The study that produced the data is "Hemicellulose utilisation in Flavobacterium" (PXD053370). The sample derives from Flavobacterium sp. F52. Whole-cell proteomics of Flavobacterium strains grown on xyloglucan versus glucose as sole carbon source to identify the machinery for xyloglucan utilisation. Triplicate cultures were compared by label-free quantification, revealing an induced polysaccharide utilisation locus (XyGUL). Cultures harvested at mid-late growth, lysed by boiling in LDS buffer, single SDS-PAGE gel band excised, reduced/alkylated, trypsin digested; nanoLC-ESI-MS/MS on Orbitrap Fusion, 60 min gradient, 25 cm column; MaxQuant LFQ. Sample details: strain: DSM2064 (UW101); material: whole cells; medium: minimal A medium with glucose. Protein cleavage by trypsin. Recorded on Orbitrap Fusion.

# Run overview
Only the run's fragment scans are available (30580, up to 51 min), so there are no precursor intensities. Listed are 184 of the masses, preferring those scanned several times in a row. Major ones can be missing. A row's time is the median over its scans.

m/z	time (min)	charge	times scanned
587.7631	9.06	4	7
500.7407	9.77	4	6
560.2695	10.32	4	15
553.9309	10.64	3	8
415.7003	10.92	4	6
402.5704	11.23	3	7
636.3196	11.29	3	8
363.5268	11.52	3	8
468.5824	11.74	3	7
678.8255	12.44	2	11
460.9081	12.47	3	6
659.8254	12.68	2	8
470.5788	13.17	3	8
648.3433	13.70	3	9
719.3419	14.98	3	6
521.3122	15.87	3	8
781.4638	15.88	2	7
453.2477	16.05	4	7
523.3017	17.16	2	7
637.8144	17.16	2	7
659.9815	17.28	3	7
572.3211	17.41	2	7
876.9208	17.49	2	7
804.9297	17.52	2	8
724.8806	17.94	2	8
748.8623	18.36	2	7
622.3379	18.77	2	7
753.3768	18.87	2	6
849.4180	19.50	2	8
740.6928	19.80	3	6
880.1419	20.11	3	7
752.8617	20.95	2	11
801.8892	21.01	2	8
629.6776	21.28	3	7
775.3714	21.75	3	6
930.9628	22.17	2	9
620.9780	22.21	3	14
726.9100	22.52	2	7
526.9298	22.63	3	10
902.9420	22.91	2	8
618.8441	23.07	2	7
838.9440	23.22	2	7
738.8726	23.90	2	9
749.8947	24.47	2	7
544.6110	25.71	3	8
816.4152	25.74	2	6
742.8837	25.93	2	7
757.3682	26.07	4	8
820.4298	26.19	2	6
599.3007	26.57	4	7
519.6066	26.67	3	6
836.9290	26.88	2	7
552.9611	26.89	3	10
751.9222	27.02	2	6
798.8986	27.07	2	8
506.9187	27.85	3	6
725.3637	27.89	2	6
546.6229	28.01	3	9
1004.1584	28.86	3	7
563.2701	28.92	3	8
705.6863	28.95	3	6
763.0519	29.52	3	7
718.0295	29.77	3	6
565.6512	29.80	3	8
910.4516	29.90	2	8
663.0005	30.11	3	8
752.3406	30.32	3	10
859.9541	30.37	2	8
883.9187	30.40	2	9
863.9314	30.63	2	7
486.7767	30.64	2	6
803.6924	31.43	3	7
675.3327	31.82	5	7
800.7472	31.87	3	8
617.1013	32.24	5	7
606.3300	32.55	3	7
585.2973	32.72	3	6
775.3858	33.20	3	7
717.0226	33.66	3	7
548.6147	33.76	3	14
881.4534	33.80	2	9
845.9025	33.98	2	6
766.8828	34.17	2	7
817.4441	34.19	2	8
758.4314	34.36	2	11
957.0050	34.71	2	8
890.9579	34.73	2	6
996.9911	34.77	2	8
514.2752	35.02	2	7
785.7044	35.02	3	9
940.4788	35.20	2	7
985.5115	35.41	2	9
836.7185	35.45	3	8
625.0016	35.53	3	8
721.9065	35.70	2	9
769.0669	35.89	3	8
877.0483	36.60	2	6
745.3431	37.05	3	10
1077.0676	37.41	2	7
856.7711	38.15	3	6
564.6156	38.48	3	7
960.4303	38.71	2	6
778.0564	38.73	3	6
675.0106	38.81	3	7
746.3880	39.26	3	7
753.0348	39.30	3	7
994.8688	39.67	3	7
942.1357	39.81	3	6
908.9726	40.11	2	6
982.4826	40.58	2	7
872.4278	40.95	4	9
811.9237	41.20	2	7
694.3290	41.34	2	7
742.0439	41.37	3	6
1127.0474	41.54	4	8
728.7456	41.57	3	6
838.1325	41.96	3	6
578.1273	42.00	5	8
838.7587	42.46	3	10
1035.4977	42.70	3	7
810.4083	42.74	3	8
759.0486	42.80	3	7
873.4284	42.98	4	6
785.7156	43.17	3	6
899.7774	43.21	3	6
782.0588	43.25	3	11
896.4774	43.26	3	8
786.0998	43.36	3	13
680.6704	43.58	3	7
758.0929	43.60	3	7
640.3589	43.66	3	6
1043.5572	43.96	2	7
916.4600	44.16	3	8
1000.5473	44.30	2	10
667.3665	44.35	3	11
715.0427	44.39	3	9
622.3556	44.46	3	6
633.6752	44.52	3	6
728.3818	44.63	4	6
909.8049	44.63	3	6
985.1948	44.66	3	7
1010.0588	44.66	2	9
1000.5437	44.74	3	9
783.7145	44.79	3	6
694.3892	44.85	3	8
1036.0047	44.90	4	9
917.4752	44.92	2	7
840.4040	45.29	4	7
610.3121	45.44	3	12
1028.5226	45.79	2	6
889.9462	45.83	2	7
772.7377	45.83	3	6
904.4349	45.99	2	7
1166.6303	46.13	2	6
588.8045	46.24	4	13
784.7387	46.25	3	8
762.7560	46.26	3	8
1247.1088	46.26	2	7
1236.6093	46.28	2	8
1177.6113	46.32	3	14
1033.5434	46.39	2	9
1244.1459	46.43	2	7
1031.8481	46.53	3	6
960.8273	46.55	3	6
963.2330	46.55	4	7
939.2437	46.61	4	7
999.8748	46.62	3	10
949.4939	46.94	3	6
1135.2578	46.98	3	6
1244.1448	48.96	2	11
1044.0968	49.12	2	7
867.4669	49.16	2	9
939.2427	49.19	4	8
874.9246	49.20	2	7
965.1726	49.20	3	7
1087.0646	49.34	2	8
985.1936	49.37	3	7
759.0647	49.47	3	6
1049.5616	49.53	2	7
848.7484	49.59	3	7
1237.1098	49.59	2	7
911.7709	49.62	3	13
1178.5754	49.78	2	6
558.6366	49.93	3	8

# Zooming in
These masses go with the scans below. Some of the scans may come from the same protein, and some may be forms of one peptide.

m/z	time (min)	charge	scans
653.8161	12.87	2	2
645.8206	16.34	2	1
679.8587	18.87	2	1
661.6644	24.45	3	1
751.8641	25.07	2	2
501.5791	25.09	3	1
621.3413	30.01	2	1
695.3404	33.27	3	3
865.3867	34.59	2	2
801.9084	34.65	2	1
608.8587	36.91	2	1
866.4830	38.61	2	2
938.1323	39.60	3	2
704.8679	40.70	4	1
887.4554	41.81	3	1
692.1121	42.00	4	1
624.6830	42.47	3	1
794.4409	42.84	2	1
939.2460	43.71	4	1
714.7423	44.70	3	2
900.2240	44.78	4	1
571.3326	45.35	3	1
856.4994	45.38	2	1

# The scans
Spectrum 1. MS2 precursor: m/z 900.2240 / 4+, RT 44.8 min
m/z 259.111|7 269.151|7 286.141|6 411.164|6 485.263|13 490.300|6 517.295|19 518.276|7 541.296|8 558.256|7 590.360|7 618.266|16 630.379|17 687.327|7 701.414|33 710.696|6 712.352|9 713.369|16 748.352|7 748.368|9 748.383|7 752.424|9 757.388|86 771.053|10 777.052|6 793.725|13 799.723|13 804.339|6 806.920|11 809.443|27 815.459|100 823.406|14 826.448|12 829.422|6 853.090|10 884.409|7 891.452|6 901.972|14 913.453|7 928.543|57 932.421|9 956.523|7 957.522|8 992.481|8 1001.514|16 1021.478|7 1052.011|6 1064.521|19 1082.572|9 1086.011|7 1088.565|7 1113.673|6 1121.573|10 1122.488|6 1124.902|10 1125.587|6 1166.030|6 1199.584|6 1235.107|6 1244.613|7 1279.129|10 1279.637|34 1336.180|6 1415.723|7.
Rank 1: LIEELDIPVMHDDQHGTAIISSAALINALELAGK
Confidence: high
Assignments:
* 485.263 = b4
* 517.295 = y5
* 630.379 = y6
* 701.414 = y7
* 713.369 = b6
* 815.459 = y8
* 826.448 = b7
* 853.090 = b24+++
* 884.409 = b15-H2O++
* 928.543 = y9
* 1064.521 = b19++
* 1199.584 = b22-NH3++
* 1235.107 = b23-NH3++
* 1279.129 = b24++
* 1279.637 = y25-H2O++
Further peaks fit a co-eluting peptide: ADVPLSEMFGYVTTLR, 2+, precursor 899.95. Ions: b3 286.141, y4 490.300, b7 712.352, y6 752.424, y7 809.443, y8 956.523

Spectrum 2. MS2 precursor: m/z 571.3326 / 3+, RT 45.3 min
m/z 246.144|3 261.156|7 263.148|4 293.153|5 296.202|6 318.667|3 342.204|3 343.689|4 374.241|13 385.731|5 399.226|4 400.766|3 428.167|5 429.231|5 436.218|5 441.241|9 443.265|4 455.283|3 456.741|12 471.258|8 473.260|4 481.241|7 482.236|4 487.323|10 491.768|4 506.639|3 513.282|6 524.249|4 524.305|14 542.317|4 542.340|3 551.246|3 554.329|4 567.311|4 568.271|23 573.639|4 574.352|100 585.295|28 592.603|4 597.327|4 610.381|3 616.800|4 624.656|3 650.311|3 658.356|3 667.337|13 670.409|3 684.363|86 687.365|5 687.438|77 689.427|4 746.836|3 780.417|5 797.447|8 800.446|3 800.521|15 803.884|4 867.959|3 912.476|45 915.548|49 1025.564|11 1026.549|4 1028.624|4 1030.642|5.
Rank 1: DKNLNVLDIISLINK
Confidence: very high
Assignments:
* 261.156 = y2
* 293.153 = b5++
* 342.204 = internal LDI
* 374.241 = y3
* 399.226 = b7++
* 400.766 = y7++
* 429.231 = internal DIIS
* 441.241 = internal NLNV
* 455.283 = internal LDII
* 456.741 = b8++
* 471.258 = b4
* 487.323 = y4
* 513.282 = b9++
* 568.271 = b5-NH3
* 574.352 = y5
* 585.295 = b5
* 667.337 = b6-NH3
* 670.409 = y6-NH3
* 684.363 = b6
* 687.438 = y6
* 780.417 = b7-NH3
* 797.447 = b7
* 800.521 = y7
* 912.476 = b8
* 915.548 = y8
* 1025.564 = b9
* 1028.624 = y9

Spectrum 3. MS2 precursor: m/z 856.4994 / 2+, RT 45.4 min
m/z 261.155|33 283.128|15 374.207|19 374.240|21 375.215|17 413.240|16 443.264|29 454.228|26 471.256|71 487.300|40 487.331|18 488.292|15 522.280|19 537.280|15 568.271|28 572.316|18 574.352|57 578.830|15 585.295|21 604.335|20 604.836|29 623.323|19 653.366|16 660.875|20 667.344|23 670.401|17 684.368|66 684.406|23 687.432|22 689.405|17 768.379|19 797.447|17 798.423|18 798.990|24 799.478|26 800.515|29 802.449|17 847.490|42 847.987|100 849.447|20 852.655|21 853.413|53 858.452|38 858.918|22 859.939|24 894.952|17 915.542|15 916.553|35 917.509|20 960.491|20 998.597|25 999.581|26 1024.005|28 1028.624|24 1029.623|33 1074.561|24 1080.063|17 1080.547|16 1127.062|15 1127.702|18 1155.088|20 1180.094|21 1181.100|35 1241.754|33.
The same neutral mass as scan 2, in a different charge state and at about the same time. Recurring here: scan 2's y2, y3, y4, y5, y6, y7, y8 and y9.
Rank 1: DKNLNVLDIISLINK
Confidence: very high
Assignments:
* 261.155 = y2
* 374.240 = y3
* 443.264 = a4
* 454.228 = b4-NH3
* 471.256 = b4
* 487.331 = y4
* 568.271 = b5-NH3
* 574.352 = y5
* 585.295 = b5
* 604.335 = b11-H2O++
* 604.836 = b11-NH3++
* 660.875 = b12-H2O++
* 667.344 = b6-NH3
* 670.401 = y6-NH3
* 684.368 = b6
* 687.432 = y6
* 797.447 = b7
* 798.990 = y14++
* 800.515 = y7
* 847.490 = p-H2O++
* 847.987 = p-NH3++
* 915.542 = y8
* 1028.624 = y9
* 1127.702 = y10
* 1241.754 = y11

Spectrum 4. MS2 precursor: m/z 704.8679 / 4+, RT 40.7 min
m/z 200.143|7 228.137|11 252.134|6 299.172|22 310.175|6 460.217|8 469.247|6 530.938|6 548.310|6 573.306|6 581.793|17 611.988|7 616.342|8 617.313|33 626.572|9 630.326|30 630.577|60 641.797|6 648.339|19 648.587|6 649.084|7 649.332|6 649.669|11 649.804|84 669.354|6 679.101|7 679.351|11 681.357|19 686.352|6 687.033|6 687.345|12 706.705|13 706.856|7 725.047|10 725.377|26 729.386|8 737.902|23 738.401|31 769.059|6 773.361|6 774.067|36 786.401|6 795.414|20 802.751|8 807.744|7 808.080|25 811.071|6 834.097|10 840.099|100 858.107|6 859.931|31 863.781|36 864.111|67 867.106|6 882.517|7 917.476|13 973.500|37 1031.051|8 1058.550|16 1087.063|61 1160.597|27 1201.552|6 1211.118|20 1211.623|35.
Rank 1: NIAPTFGGINLEDIKAPESFEIERR
Confidence: very high
Assignments:
* 200.143 = a2
* 228.137 = b2
* 299.172 = b3
* 460.217 = internal PTFGG
* 581.793 = y9++
* 617.313 = y10++
* 630.326 = y22++++
* 630.577 = y22++++ M+1
* 649.332 = y16+++
* 649.669 = y16+++ M+1
* 681.357 = y11++
* 687.033 = y17+++
* 725.047 = y19+++
* 725.377 = y19+++ M+1
* 729.386 = y12-NH3++
* 737.902 = y12++
* 738.401 = y12++ M+1
* 774.067 = y20+++
* 786.401 = y13-H2O++
* 795.414 = y13++
* 807.744 = y21+++
* 840.099 = y22+++
* 859.931 = y14++
* 863.781 = y23+++
* 864.111 = y23+++ M+1
* 973.500 = y16++
* 1058.550 = y18++
* 1087.063 = y19++
* 1160.597 = y20++
* 1211.118 = y21++
* 1211.623 = y21++ M+1

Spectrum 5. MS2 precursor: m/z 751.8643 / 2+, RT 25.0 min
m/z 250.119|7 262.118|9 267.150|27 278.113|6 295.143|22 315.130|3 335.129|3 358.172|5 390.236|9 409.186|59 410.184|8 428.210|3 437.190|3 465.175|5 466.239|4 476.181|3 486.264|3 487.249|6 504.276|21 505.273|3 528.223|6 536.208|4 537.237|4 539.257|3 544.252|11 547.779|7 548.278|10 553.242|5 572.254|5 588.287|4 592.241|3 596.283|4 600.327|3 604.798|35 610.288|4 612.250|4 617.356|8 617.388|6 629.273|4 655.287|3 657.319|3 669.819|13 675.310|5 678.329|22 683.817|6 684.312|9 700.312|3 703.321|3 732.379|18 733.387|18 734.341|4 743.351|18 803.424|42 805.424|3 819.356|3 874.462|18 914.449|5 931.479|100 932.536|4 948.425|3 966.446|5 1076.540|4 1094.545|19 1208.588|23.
Rank 1: FFNYGAADINKDK
Confidence: very high
Assignments:
* 250.119 = internal NY-CO
* 262.118 = internal FN
* 267.150 = a2
* 278.113 = internal NY
* 295.143 = b2
* 315.130 = internal GAAD
* 358.172 = internal NKD
* 390.236 = y3
* 409.186 = b3
* 466.239 = y9++
* 486.264 = y4-H2O
* 487.249 = y4-NH3
* 504.276 = y4
* 539.257 = y10-NH3++
* 544.252 = a4
* 547.779 = y10++
* 572.254 = b4
* 596.283 = y11-NH3++
* 600.327 = y5-NH3
* 604.798 = y11++
* 612.250 = b5-NH3
* 617.356 = y5
* 629.273 = b5
* 669.819 = b12-H2O++
* 678.329 = y12++
* 700.312 = b6
* 732.379 = y6
* 743.351 = p-NH3++
* 803.424 = y7
* 874.462 = y8
* 914.449 = y9-NH3
* 931.479 = y9
* 1076.540 = y10-H2O
* 1094.545 = y10
* 1208.588 = y11

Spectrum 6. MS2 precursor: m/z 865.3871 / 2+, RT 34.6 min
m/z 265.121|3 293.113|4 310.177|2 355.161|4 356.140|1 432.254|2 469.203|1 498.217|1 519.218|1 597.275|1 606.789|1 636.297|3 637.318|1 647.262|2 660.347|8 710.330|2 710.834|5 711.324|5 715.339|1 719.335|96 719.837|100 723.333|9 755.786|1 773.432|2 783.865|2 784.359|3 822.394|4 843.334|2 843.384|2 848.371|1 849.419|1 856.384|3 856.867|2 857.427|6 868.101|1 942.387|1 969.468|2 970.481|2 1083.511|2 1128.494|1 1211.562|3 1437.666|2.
Rank 1: YEPEQNFVSYYYK
Confidence: very high
Assignments:
* 265.121 = a2
* 293.113 = b2
* 310.177 = y2
* 355.161 = internal PEQ
* 469.203 = internal PEQN
* 519.218 = b4
* 597.275 = y9-H2O++
* 636.297 = y4
* 647.262 = b5
* 710.330 = y11-H2O++
* 710.834 = y11-NH3++
* 715.339 = internal PEQNFV
* 719.335 = y11++
* 719.837 = y11++ M+1
* 723.333 = y5
* 783.865 = y12++
* 822.394 = y6
* 856.384 = p-H2O++
* 856.867 = p-NH3++
* 969.468 = y7
* 1083.511 = y8
* 1211.562 = y9
* 1437.666 = y11

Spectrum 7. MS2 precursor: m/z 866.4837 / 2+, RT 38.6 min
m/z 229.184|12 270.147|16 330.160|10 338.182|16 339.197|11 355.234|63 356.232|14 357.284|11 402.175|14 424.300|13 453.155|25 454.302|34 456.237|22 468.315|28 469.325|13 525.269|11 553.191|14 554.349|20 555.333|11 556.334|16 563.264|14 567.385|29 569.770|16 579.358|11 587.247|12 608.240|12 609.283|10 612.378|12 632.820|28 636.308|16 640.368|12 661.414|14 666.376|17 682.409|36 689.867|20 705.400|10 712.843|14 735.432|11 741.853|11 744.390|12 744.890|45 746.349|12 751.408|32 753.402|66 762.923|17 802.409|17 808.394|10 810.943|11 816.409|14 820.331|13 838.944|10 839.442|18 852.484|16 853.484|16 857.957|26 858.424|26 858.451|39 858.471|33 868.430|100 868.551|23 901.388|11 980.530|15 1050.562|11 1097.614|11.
Rank 1: LIQIVDAIDGDKIYR
Confidence: very high
Assignments:
* 338.182 = y2
* 355.234 = b3
* 454.302 = internal IQIV
* 468.315 = b4
* 567.385 = b5
* 579.358 = y4
* 632.820 = y11++
* 682.409 = b6
* 735.432 = b7-H2O
* 744.390 = y13-H2O++
* 744.890 = y13-NH3++
* 751.408 = y6
* 753.402 = y13++
* 857.957 = p-NH3++
* 858.451 = p-NH3++ M+1
* 1050.562 = y9

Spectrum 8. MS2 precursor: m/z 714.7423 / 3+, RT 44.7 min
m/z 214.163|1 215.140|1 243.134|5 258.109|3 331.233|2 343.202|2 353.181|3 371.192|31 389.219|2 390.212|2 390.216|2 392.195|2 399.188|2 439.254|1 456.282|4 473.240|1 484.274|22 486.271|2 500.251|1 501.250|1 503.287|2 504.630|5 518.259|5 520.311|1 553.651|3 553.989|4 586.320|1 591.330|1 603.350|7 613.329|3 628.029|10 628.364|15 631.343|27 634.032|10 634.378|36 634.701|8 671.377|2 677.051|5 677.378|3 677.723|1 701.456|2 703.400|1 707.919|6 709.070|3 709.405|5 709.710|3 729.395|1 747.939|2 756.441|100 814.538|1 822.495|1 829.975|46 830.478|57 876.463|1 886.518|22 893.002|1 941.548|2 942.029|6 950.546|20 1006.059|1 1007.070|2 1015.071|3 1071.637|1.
Rank 1: IEQLFPFPVEQIKEIIAK
Confidence: very high
Assignments:
* 215.140 = a2
* 243.134 = b2
* 258.109 = internal EQ
* 331.233 = y3
* 343.202 = a3
* 353.181 = b3-H2O
* 371.192 = b3
* 389.219 = internal QLF
* 392.195 = internal FPF
* 456.282 = a4
* 473.240 = internal FPVE
* 484.274 = b4
* 486.271 = internal QLFP
* 518.259 = internal EQLF
* 603.350 = a5
* 613.329 = b5-H2O
* 631.343 = b5
* 634.032 = y16+++
* 634.378 = y11++
* 677.051 = y17+++
* 701.456 = y6
* 707.919 = y12++
* 709.070 = p-NH3+++
* 709.405 = p-NH3+++ M+1
* 747.939 = y13-NH3++
* 756.441 = y13++
* 814.538 = y7
* 829.975 = y14++
* 830.478 = y14++ M+1
* 886.518 = y15++
* 941.548 = y16-H2O++
* 942.029 = y16-NH3++
* 950.546 = y16++
* 1006.059 = y17-H2O++
* 1015.071 = y17++
* 1071.637 = y9

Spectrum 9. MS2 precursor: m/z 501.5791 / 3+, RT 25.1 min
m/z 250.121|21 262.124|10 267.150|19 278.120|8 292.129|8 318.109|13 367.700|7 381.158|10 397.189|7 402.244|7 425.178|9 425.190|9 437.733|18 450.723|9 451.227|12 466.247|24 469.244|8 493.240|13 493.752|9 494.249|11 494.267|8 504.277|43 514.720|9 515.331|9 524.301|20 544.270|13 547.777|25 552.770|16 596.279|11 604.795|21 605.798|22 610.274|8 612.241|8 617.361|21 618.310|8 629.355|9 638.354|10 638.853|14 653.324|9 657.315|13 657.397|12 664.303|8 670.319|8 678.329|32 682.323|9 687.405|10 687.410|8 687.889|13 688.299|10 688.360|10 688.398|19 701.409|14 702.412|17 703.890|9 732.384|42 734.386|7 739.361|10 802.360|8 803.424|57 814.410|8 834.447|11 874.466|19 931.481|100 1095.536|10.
Same neutral mass as scan 5, at another charge and at about the same time. Recurring here: scan 5's y6, y7, y8, y9, y9++, y10++, y11++ and y12++.
Rank 1: FFNYGAADINKDK
Confidence: very high
Assignments:
* 267.150 = a2
* 292.129 = internal YGA
* 425.178 = internal FNY
* 437.733 = y8++
* 466.247 = y9++
* 504.277 = y4
* 547.777 = y10++
* 596.279 = y11-NH3++
* 604.795 = y11++
* 612.241 = b5-NH3
* 617.361 = y5
* 678.329 = y12++
* 732.384 = y6
* 803.424 = y7
* 874.466 = y8
* 931.481 = y9

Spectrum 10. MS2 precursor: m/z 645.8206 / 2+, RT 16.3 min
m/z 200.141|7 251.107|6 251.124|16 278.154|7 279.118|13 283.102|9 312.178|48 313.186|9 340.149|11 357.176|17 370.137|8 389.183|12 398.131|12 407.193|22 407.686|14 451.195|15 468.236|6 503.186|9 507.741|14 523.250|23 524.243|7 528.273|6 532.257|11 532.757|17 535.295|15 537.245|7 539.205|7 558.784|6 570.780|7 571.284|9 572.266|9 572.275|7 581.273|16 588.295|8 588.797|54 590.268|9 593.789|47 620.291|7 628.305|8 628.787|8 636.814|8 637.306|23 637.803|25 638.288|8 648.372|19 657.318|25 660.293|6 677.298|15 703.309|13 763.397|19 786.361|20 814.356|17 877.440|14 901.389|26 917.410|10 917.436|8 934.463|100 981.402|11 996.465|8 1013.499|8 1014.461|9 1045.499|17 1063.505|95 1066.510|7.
Rank 1: NLEGNDLKEMK
Confidence: very high
Assignments:
* 200.141 = a2
* 278.154 = y2
* 340.149 = b3-NH3
* 357.176 = b3
* 389.183 = y3-H2O
* 407.193 = y3
* 523.250 = y9-H2O++
* 532.257 = y9++
* 535.295 = y4
* 588.797 = y10++
* 636.814 = p-H2O++
* 637.306 = p-NH3++
* 637.803 = p-NH3++ M+1
* 648.372 = y5
* 763.397 = y6
* 877.440 = y7
* 917.436 = y8-NH3
* 934.463 = y8
* 996.465 = b9-NH3
* 1013.499 = b9
* 1045.499 = y9-H2O
* 1063.505 = y9
Further peaks fit a co-eluting peptide: MFLSHSYDHR, 2+, precursor 646.79. Ions: y2 312.178, y4 590.268, y5 677.298, y6 814.356, y7 901.389

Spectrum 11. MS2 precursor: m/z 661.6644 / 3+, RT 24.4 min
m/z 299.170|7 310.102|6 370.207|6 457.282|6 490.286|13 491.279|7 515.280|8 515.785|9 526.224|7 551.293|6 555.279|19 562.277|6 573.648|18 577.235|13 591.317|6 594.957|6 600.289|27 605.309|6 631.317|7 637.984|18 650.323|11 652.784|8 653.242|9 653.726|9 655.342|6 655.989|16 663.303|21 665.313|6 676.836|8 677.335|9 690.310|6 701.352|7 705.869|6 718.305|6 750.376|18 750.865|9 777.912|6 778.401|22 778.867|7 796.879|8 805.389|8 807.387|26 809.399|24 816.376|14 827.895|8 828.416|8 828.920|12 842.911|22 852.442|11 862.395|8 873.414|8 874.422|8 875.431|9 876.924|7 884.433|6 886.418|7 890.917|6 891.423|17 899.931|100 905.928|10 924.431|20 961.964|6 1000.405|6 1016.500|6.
Rank 1: AINANFKDGKN[+0.9840]GFDTEIK
Confidence: very high
Assignments:
* 299.170 = b3
* 370.207 = b4
* 490.286 = y4
* 555.279 = y10++
* 562.277 = y15+++
* 600.289 = y16+++
* 605.309 = y5
* 631.317 = b6
* 637.984 = y17+++
* 655.989 = p-NH3+++
* 676.836 = y12++
* 677.335 = y12++ M+1
* 750.376 = y13++
* 807.387 = y14++
* 809.399 = y7
* 842.911 = y15++
* 862.395 = b16++
* 890.917 = y16-H2O++
* 891.423 = y16-NH3++
* 899.931 = y16++
* 924.431 = y8

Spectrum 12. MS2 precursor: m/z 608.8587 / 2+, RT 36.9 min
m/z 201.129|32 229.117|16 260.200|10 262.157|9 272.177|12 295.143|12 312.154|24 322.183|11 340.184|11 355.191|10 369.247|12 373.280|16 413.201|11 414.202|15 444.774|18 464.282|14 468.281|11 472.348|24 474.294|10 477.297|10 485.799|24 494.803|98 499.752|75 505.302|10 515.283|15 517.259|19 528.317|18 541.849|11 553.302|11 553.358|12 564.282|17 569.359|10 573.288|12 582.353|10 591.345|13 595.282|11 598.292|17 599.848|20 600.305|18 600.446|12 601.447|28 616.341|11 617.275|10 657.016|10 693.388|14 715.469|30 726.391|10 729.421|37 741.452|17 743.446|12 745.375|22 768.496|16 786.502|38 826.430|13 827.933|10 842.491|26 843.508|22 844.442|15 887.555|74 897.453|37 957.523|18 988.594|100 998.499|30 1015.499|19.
Rank 1: DITTADKVLLK
Confidence: very high
Assignments:
* 229.117 = b2
* 260.200 = y2
* 312.154 = b3-H2O
* 373.280 = y3
* 413.201 = b4-H2O
* 472.348 = y4
* 485.799 = y9-H2O++
* 494.803 = y9++
* 599.848 = p-H2O++
* 600.446 = y5
* 617.275 = b6
* 715.469 = y6
* 745.375 = b7
* 768.496 = y7-H2O
* 786.502 = y7
* 826.430 = b8-H2O
* 844.442 = b8
* 887.555 = y8
* 957.523 = b9
* 988.594 = y9

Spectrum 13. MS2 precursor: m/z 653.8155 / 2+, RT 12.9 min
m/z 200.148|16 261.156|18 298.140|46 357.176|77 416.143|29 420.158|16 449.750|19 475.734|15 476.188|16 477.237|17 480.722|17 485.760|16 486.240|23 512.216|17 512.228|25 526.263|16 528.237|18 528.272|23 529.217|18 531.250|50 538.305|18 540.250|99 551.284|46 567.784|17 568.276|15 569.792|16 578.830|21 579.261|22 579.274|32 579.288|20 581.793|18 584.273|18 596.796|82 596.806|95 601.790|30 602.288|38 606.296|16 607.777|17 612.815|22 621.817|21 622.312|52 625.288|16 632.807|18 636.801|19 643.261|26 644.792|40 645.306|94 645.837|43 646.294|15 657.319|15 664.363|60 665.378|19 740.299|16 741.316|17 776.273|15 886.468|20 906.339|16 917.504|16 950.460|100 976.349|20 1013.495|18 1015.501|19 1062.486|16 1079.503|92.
Compared with scan 10, this peptide measures about 15.99 Da heavier. Recurring here: scan 10's b3 and b9. Moved by the same mass, divided by the ion's charge: scan 10's y4 to 551.284, y5 to 664.363, y8 to 950.460, y9 to 1079.503, y9++ to 540.250.
Rank 1: NLEGNDLKEM[+15.9949]K
Confidence: very high
Assignments:
* 357.176 = b3
* 416.143 = internal EGND
* 475.734 = y8++
* 528.237 = b5
* 531.250 = y9-H2O++
* 540.250 = y9++
* 551.284 = y4
* 596.796 = y10++
* 621.817 = p-CH4SO++
* 643.261 = b6
* 645.306 = p-NH3++
* 664.363 = y5
* 950.460 = y8
* 1013.495 = b9
* 1015.501 = y9-CH4SO
* 1062.486 = y9-NH3
* 1079.503 = y9

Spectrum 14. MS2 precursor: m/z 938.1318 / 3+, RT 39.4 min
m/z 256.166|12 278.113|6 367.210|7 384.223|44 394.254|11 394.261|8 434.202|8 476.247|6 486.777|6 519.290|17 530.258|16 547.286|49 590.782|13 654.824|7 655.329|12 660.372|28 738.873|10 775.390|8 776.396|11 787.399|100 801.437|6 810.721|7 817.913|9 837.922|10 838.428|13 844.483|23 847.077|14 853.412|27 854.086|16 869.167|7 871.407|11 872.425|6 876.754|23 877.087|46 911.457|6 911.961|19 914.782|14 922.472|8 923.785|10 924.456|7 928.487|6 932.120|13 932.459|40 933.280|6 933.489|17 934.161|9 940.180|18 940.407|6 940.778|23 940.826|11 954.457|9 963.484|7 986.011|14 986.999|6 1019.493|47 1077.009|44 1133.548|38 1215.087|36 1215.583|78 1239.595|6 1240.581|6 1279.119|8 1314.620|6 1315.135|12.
Rank 1: ALAQYLDN[+0.9840]TFTPPAKPAEWYNATTK
Confidence: high
Assignments:
* 256.166 = b3
* 278.113 = internal YN
* 384.223 = b4
* 476.247 = internal LAQY
* 519.290 = a5
* 530.258 = b5-NH3
* 547.286 = b5
* 590.782 = y10++
* 654.824 = y11++
* 660.372 = b6
* 738.873 = y13++
* 775.390 = b7
* 787.399 = y14++
* 837.922 = y15++
* 838.428 = y15++ M+1
* 872.425 = b8-H2O
* 876.754 = y23+++
* 877.087 = y23+++ M+1
* 911.457 = y16++
* 932.120 = p-H2O+++
* 932.459 = p-NH3+++
* 1019.493 = y18++
* 1077.009 = y19++
* 1133.548 = y20++
* 1215.087 = y21++
* 1215.583 = y21++ M+1
* 1239.595 = b11
* 1279.119 = y22++
* 1314.620 = y23++

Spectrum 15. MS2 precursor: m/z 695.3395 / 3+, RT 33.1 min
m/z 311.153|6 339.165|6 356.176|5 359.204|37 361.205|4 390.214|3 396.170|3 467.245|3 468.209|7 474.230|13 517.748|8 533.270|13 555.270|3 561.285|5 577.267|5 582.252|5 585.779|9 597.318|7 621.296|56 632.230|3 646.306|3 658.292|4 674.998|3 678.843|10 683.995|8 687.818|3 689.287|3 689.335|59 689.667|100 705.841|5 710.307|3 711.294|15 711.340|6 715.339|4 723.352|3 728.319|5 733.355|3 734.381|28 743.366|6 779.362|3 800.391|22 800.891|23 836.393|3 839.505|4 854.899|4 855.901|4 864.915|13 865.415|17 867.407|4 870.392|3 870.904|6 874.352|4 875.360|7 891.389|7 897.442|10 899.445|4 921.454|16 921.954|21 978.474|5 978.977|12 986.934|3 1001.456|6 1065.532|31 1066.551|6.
Rank 1: QNLENEYKPAYIFDPSR
Confidence: very high
Assignments:
* 311.153 = y5++
* 339.165 = b3-NH3
* 359.204 = y3
* 468.209 = b4-NH3
* 474.230 = y4
* 533.270 = y9++
* 582.252 = b5-NH3
* 585.779 = b10-NH3++
* 597.318 = y10++
* 621.296 = y5
* 678.843 = y11++
* 689.335 = p-H2O+++
* 689.667 = p-NH3+++
* 710.307 = b6-H2O
* 711.294 = b6-NH3
* 723.352 = b12-H2O++
* 728.319 = b6
* 734.381 = y6
* 743.366 = y12++
* 800.391 = y13++
* 800.891 = y13++ M+1
* 854.899 = b14-NH3++
* 855.901 = y14-H2O++
* 864.915 = y14++
* 865.415 = y14++ M+1
* 874.352 = b7-NH3
* 891.389 = b7
* 897.442 = y7
* 921.454 = y15++
* 921.954 = y15++ M+1
* 978.474 = y16++
* 1001.456 = b8-H2O
* 1065.532 = y9

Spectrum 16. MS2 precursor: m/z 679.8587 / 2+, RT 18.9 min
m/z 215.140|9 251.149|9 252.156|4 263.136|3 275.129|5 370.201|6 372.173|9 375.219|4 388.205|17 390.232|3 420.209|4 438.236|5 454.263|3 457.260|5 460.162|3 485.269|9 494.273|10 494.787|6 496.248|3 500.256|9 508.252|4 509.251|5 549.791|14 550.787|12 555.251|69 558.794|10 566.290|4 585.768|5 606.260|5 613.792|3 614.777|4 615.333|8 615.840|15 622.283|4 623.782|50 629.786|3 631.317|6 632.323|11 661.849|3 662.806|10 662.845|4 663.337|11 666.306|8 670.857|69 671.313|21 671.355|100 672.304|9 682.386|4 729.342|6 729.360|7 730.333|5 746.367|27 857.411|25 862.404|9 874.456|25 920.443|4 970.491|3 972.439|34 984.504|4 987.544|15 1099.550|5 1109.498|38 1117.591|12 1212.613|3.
Rank 1: ELELKNEQLDK
Confidence: very high
Assignments:
* 215.140 = a2
* 372.173 = b3
* 375.219 = y3
* 420.209 = b7-NH3++
* 457.260 = a4
* 485.269 = b4
* 494.273 = y8++
* 549.791 = y9-H2O++
* 558.794 = y9++
* 615.333 = y10++
* 632.323 = y5
* 670.857 = p-H2O++
* 671.355 = p-NH3++
* 729.342 = y6-NH3
* 746.367 = y6
* 874.456 = y7
* 984.504 = b8
* 987.544 = y8
* 1099.550 = y9-NH3
* 1212.613 = b10

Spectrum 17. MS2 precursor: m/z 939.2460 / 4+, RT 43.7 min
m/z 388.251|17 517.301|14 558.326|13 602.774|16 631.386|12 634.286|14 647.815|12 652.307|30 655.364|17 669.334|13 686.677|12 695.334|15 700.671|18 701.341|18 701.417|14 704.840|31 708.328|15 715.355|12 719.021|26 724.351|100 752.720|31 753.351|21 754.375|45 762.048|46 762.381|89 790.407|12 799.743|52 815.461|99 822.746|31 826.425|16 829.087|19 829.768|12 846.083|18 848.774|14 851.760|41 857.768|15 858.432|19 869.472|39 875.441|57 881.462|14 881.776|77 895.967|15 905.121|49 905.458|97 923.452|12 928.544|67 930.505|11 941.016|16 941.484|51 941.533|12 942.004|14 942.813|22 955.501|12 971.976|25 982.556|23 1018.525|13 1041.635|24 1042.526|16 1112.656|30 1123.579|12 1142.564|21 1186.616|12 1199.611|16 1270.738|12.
Against scan 1, the neutral mass is about 156.09 Da heavier. Recurring here: scan 1's y5, y7, y8 and y9. Moved by the same mass, divided by the ion's charge: that scan's b6 to 869.472 (b7 here), b7 to 982.556 (b8 here), b19++ to 1142.564 (b20++ here), b24+++ to 905.121 (b25+++ here).
Rank 1: RLIEELDIPVMHDDQHGTAIISSAALINALELAGK
Confidence: high
Assignments:
* 388.251 = y4
* 517.301 = y5
* 655.364 = b11++
* 700.671 = b18+++
* 701.417 = y7
* 724.351 = b19+++
* 762.048 = b20+++
* 762.381 = b20+++ M+1
* 799.743 = b21+++
* 815.461 = y8
* 857.768 = b23+++
* 869.472 = b7
* 881.462 = b24+++
* 905.121 = b25+++
* 905.458 = b25+++ M+1
* 928.544 = y9
* 942.813 = b26+++
* 982.556 = b8
* 1018.525 = b28+++
* 1041.635 = y10
* 1112.656 = y11
* 1142.564 = b20++
* 1270.738 = y13

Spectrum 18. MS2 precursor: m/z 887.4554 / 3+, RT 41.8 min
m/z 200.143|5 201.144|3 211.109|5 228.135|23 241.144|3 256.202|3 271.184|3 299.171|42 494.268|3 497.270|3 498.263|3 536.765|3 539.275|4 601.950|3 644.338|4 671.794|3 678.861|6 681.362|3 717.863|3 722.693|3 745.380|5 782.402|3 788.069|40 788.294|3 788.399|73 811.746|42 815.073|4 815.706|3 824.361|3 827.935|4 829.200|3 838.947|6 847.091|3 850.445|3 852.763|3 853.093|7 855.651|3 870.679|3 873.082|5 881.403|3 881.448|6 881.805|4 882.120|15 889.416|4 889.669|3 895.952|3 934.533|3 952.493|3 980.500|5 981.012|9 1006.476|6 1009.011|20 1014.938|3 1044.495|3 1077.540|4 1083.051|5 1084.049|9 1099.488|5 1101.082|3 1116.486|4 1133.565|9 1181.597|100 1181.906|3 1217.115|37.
Relative to scan 4, this peptide measures about 156.10 Da lighter. Shared peaks include scan 4's b2 and b3. Moved by the same mass, divided by the ion's charge: scan 4's y18++ to 980.500 (y17++ here), y19++ to 1009.011 (y18++ here), y22+++ to 788.069 (y21+++ here), y23+++ to 811.746 (y22+++ here).
Rank 1: NIAPTFGGINLEDIKAPESFEIER
Confidence: high
Assignments:
* 211.109 = b2-NH3
* 228.135 = b2
* 299.171 = b3
* 497.270 = b5
* 644.338 = b6
* 788.069 = y21+++
* 788.399 = y21+++ M+1
* 811.746 = y22+++
* 827.935 = b16++
* 881.448 = p-H2O+++
* 980.500 = y17++
* 1006.476 = y8
* 1009.011 = y18++
* 1181.597 = y21++
* 1217.115 = y22++

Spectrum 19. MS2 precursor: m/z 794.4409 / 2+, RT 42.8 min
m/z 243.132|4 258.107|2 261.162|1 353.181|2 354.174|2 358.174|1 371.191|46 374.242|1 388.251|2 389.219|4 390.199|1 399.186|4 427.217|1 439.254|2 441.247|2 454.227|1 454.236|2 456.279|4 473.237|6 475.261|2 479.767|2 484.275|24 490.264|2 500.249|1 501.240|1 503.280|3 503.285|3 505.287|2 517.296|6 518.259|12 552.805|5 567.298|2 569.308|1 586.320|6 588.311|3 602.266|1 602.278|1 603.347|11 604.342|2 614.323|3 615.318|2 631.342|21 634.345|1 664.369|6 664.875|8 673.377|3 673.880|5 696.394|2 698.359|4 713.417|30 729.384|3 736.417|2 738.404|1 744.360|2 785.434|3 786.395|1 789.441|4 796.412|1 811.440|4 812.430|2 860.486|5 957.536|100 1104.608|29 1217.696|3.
Rank 1: IEQLFPFPVEQIK
Confidence: low
Other contenders: IEQLFPFPVEQLK, low
Leucine and isoleucine cannot be told apart here.
Assignments (best match):
* 243.132 = b2
* 258.107 = internal EQ
* 353.181 = b3-H2O
* 371.191 = b3
* 388.251 = y3
* 389.219 = internal QLF
* 441.247 = internal PFPV
* 454.227 = internal PVEQ
* 456.279 = a4
* 473.237 = internal FPVE
* 484.275 = b4
* 517.296 = y4
* 518.259 = internal EQLF
* 552.805 = y9++
* 603.347 = a5
* 631.342 = b5
* 664.369 = y11-H2O++
* 664.875 = y11-H2O++ M+1
* 673.377 = y11++
* 696.394 = y6-NH3
* 713.417 = y6
* 729.384 = y12-NH3++
* 785.434 = p-H2O++
* 860.486 = y7
* 957.536 = y8
* 1104.608 = y9
* 1217.696 = y10

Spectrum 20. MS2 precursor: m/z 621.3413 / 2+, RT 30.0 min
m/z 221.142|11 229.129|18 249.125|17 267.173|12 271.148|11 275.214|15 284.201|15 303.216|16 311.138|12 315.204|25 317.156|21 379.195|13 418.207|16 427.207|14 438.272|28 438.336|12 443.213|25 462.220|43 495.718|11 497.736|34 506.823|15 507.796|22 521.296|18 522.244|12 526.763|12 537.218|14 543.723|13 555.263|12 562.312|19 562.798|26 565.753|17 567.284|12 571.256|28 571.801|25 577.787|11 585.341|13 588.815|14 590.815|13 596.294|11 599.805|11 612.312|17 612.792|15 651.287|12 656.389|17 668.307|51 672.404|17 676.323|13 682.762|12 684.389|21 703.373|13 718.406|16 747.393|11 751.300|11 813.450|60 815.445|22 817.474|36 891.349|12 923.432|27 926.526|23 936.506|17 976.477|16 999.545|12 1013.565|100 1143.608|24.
Rank 1: VESLDLFYKK
Confidence: very high
Assignments:
* 438.272 = y3
* 562.798 = y9-H2O++
* 571.801 = y9++
* 585.341 = y4
* 813.450 = y6
* 926.526 = y7
* 1013.565 = y8

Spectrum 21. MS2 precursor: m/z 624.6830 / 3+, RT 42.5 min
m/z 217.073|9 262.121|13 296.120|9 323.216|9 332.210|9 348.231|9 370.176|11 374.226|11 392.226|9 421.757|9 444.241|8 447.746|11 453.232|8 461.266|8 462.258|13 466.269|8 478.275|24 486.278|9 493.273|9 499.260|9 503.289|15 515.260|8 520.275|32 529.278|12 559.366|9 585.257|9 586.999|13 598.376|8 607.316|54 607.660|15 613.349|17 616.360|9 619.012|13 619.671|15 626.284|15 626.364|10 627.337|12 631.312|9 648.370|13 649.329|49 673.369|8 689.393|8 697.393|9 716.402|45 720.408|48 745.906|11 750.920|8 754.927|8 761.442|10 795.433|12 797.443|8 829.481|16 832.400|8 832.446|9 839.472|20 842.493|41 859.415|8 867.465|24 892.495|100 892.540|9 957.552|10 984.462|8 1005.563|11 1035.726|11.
Rank 1: NHLLEIFLPFKFEPK
Confidence: very high
Assignments:
* 478.275 = b4
* 493.273 = internal HLLE
* 503.289 = y8++
* 520.275 = y4
* 607.316 = b5
* 619.012 = p-NH3+++
* 648.370 = y5
* 649.329 = internal PFKFE
* 720.408 = b6
* 745.906 = y12-NH3++
* 795.433 = y6
* 839.472 = a7
* 867.465 = b7
* 892.495 = y7
* 1005.563 = y8

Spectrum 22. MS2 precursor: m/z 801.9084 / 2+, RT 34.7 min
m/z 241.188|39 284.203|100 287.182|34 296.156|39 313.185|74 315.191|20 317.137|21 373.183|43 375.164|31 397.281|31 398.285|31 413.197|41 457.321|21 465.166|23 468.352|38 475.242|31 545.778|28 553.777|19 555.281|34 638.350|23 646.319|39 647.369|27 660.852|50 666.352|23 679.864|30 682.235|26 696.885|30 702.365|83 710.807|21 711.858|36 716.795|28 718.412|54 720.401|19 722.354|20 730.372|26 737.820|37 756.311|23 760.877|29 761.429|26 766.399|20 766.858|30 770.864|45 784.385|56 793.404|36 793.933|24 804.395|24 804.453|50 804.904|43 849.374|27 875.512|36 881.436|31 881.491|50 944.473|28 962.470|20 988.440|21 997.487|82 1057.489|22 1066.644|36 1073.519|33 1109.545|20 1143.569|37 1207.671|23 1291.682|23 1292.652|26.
Rank 1: AQLFFDYADSGLKK
Confidence: very high
Assignments:
* 296.156 = b3-NH3
* 313.185 = b3
* 647.369 = y6
* 702.365 = y12++
* 718.412 = y7
* 722.354 = b6
* 766.399 = y13++
* 793.404 = p-NH3++
* 1143.569 = y10

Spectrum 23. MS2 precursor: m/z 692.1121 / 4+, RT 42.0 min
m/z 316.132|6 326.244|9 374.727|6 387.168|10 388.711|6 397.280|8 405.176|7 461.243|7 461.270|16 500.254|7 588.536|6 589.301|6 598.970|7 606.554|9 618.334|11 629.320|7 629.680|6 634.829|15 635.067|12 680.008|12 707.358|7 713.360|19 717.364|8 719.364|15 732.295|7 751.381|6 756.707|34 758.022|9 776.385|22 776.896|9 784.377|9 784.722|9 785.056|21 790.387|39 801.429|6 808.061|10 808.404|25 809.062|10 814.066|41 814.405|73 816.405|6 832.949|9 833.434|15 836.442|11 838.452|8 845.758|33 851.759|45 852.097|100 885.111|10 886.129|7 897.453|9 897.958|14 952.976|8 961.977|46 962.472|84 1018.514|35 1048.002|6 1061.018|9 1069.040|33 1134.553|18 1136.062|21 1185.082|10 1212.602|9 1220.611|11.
Rank 1: LVIATMTIEEINSDRDKFLDNISK
Confidence: very high
Assignments:
* 326.244 = b3
* 397.280 = b4
* 405.176 = internal ATMT
* 461.270 = y4
* 618.334 = y10++
* 719.364 = y12++
* 756.707 = y19+++
* 776.385 = y13++
* 790.387 = y20+++
* 814.066 = y21+++
* 814.405 = y21+++ M+1
* 836.442 = y7
* 851.759 = y22+++
* 852.097 = y22+++ M+1
* 897.453 = y15++
* 897.958 = y15++ M+1
* 952.976 = y16-H2O++
* 961.977 = y16++
* 962.472 = y16++ M+1
* 1018.514 = y17++
* 1069.040 = y18++
* 1134.553 = y19++
* 1185.082 = y20++
* 1220.611 = y21++

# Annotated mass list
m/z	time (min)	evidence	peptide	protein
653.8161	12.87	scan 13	NLEGNDLKEM[+15.9949]K	-
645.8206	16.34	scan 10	NLEGNDLKEMK	-
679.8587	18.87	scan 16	ELELKNEQLDK	-
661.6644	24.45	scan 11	AINANFKDGKN[+0.9840]GFDTEIK	Enoyl-CoA hydratase (A0ABY0LC18)
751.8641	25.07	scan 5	FFNYGAADINKDK	Leucine-rich repeat-containing protein (A0A444VS38)
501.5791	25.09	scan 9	FFNYGAADINKDK	Leucine-rich repeat-containing protein (A0A444VS38)
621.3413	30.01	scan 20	VESLDLFYKK	-
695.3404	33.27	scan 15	QNLENEYKPAYIFDPSR	-
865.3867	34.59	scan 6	YEPEQNFVSYYYK	-
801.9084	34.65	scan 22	AQLFFDYADSGLKK	-
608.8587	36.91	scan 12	DITTADKVLLK	-
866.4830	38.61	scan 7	LIQIVDAIDGDKIYR	-
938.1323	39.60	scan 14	ALAQYLDN[+0.9840]TFTPPAKPAEWYNATTK	-
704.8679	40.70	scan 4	NIAPTFGGINLEDIKAPESFEIERR	Allosteric NADP-dependent malic enzyme (A0ABY0M648)
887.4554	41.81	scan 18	NIAPTFGGINLEDIKAPESFEIER	Allosteric NADP-dependent malic enzyme (A0ABY0M648)
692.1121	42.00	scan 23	LVIATMTIEEINSDRDKFLDNISK	-
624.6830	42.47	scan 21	NHLLEIFLPFKFEPK	-
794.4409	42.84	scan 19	IEQLFPFPVEQIK (I or L uncertain)	oxoglutarate dehydrogenase (succinyl-transferring) (A0A444W2E9)
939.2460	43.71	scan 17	RLIEELDIPVMHDDQHGTAIISSAALINALELAGK	Allosteric NADP-dependent malic enzyme (A0ABY0M648)
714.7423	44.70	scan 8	IEQLFPFPVEQIKEIIAK	oxoglutarate dehydrogenase (succinyl-transferring) (A0A444W2E9)
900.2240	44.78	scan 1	LIEELDIPVMHDDQHGTAIISSAALINALELAGK	Allosteric NADP-dependent malic enzyme (A0ABY0M648)
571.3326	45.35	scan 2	DKNLNVLDIISLINK	Leucine-rich repeat-containing protein (A0A444VS38)
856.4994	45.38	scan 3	DKNLNVLDIISLINK	Leucine-rich repeat-containing protein (A0A444VS38)

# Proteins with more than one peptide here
- Scans 1, 4, 17 and 18: 4 peptides of Allosteric NADP-dependent malic enzyme (SAMN02927916_0240, A0ABY0M648, Flavobacterium anhuiense). These scans cover residues 126-184 of its 763 residues.
- Scans 2, 3, 5 and 9: 2 peptides of Leucine-rich repeat-containing protein (NU08_4541, A0A444VS38, Flavobacterium anhuiense). These scans cover residues 2077-2102 of its 2323 residues.
- Scans 8 and 19: 2 peptides of oxoglutarate dehydrogenase (succinyl-transferring) (NU08_0831, A0A444W2E9, Flavobacterium anhuiense). These scans cover residues 839-856 of its 925 residues.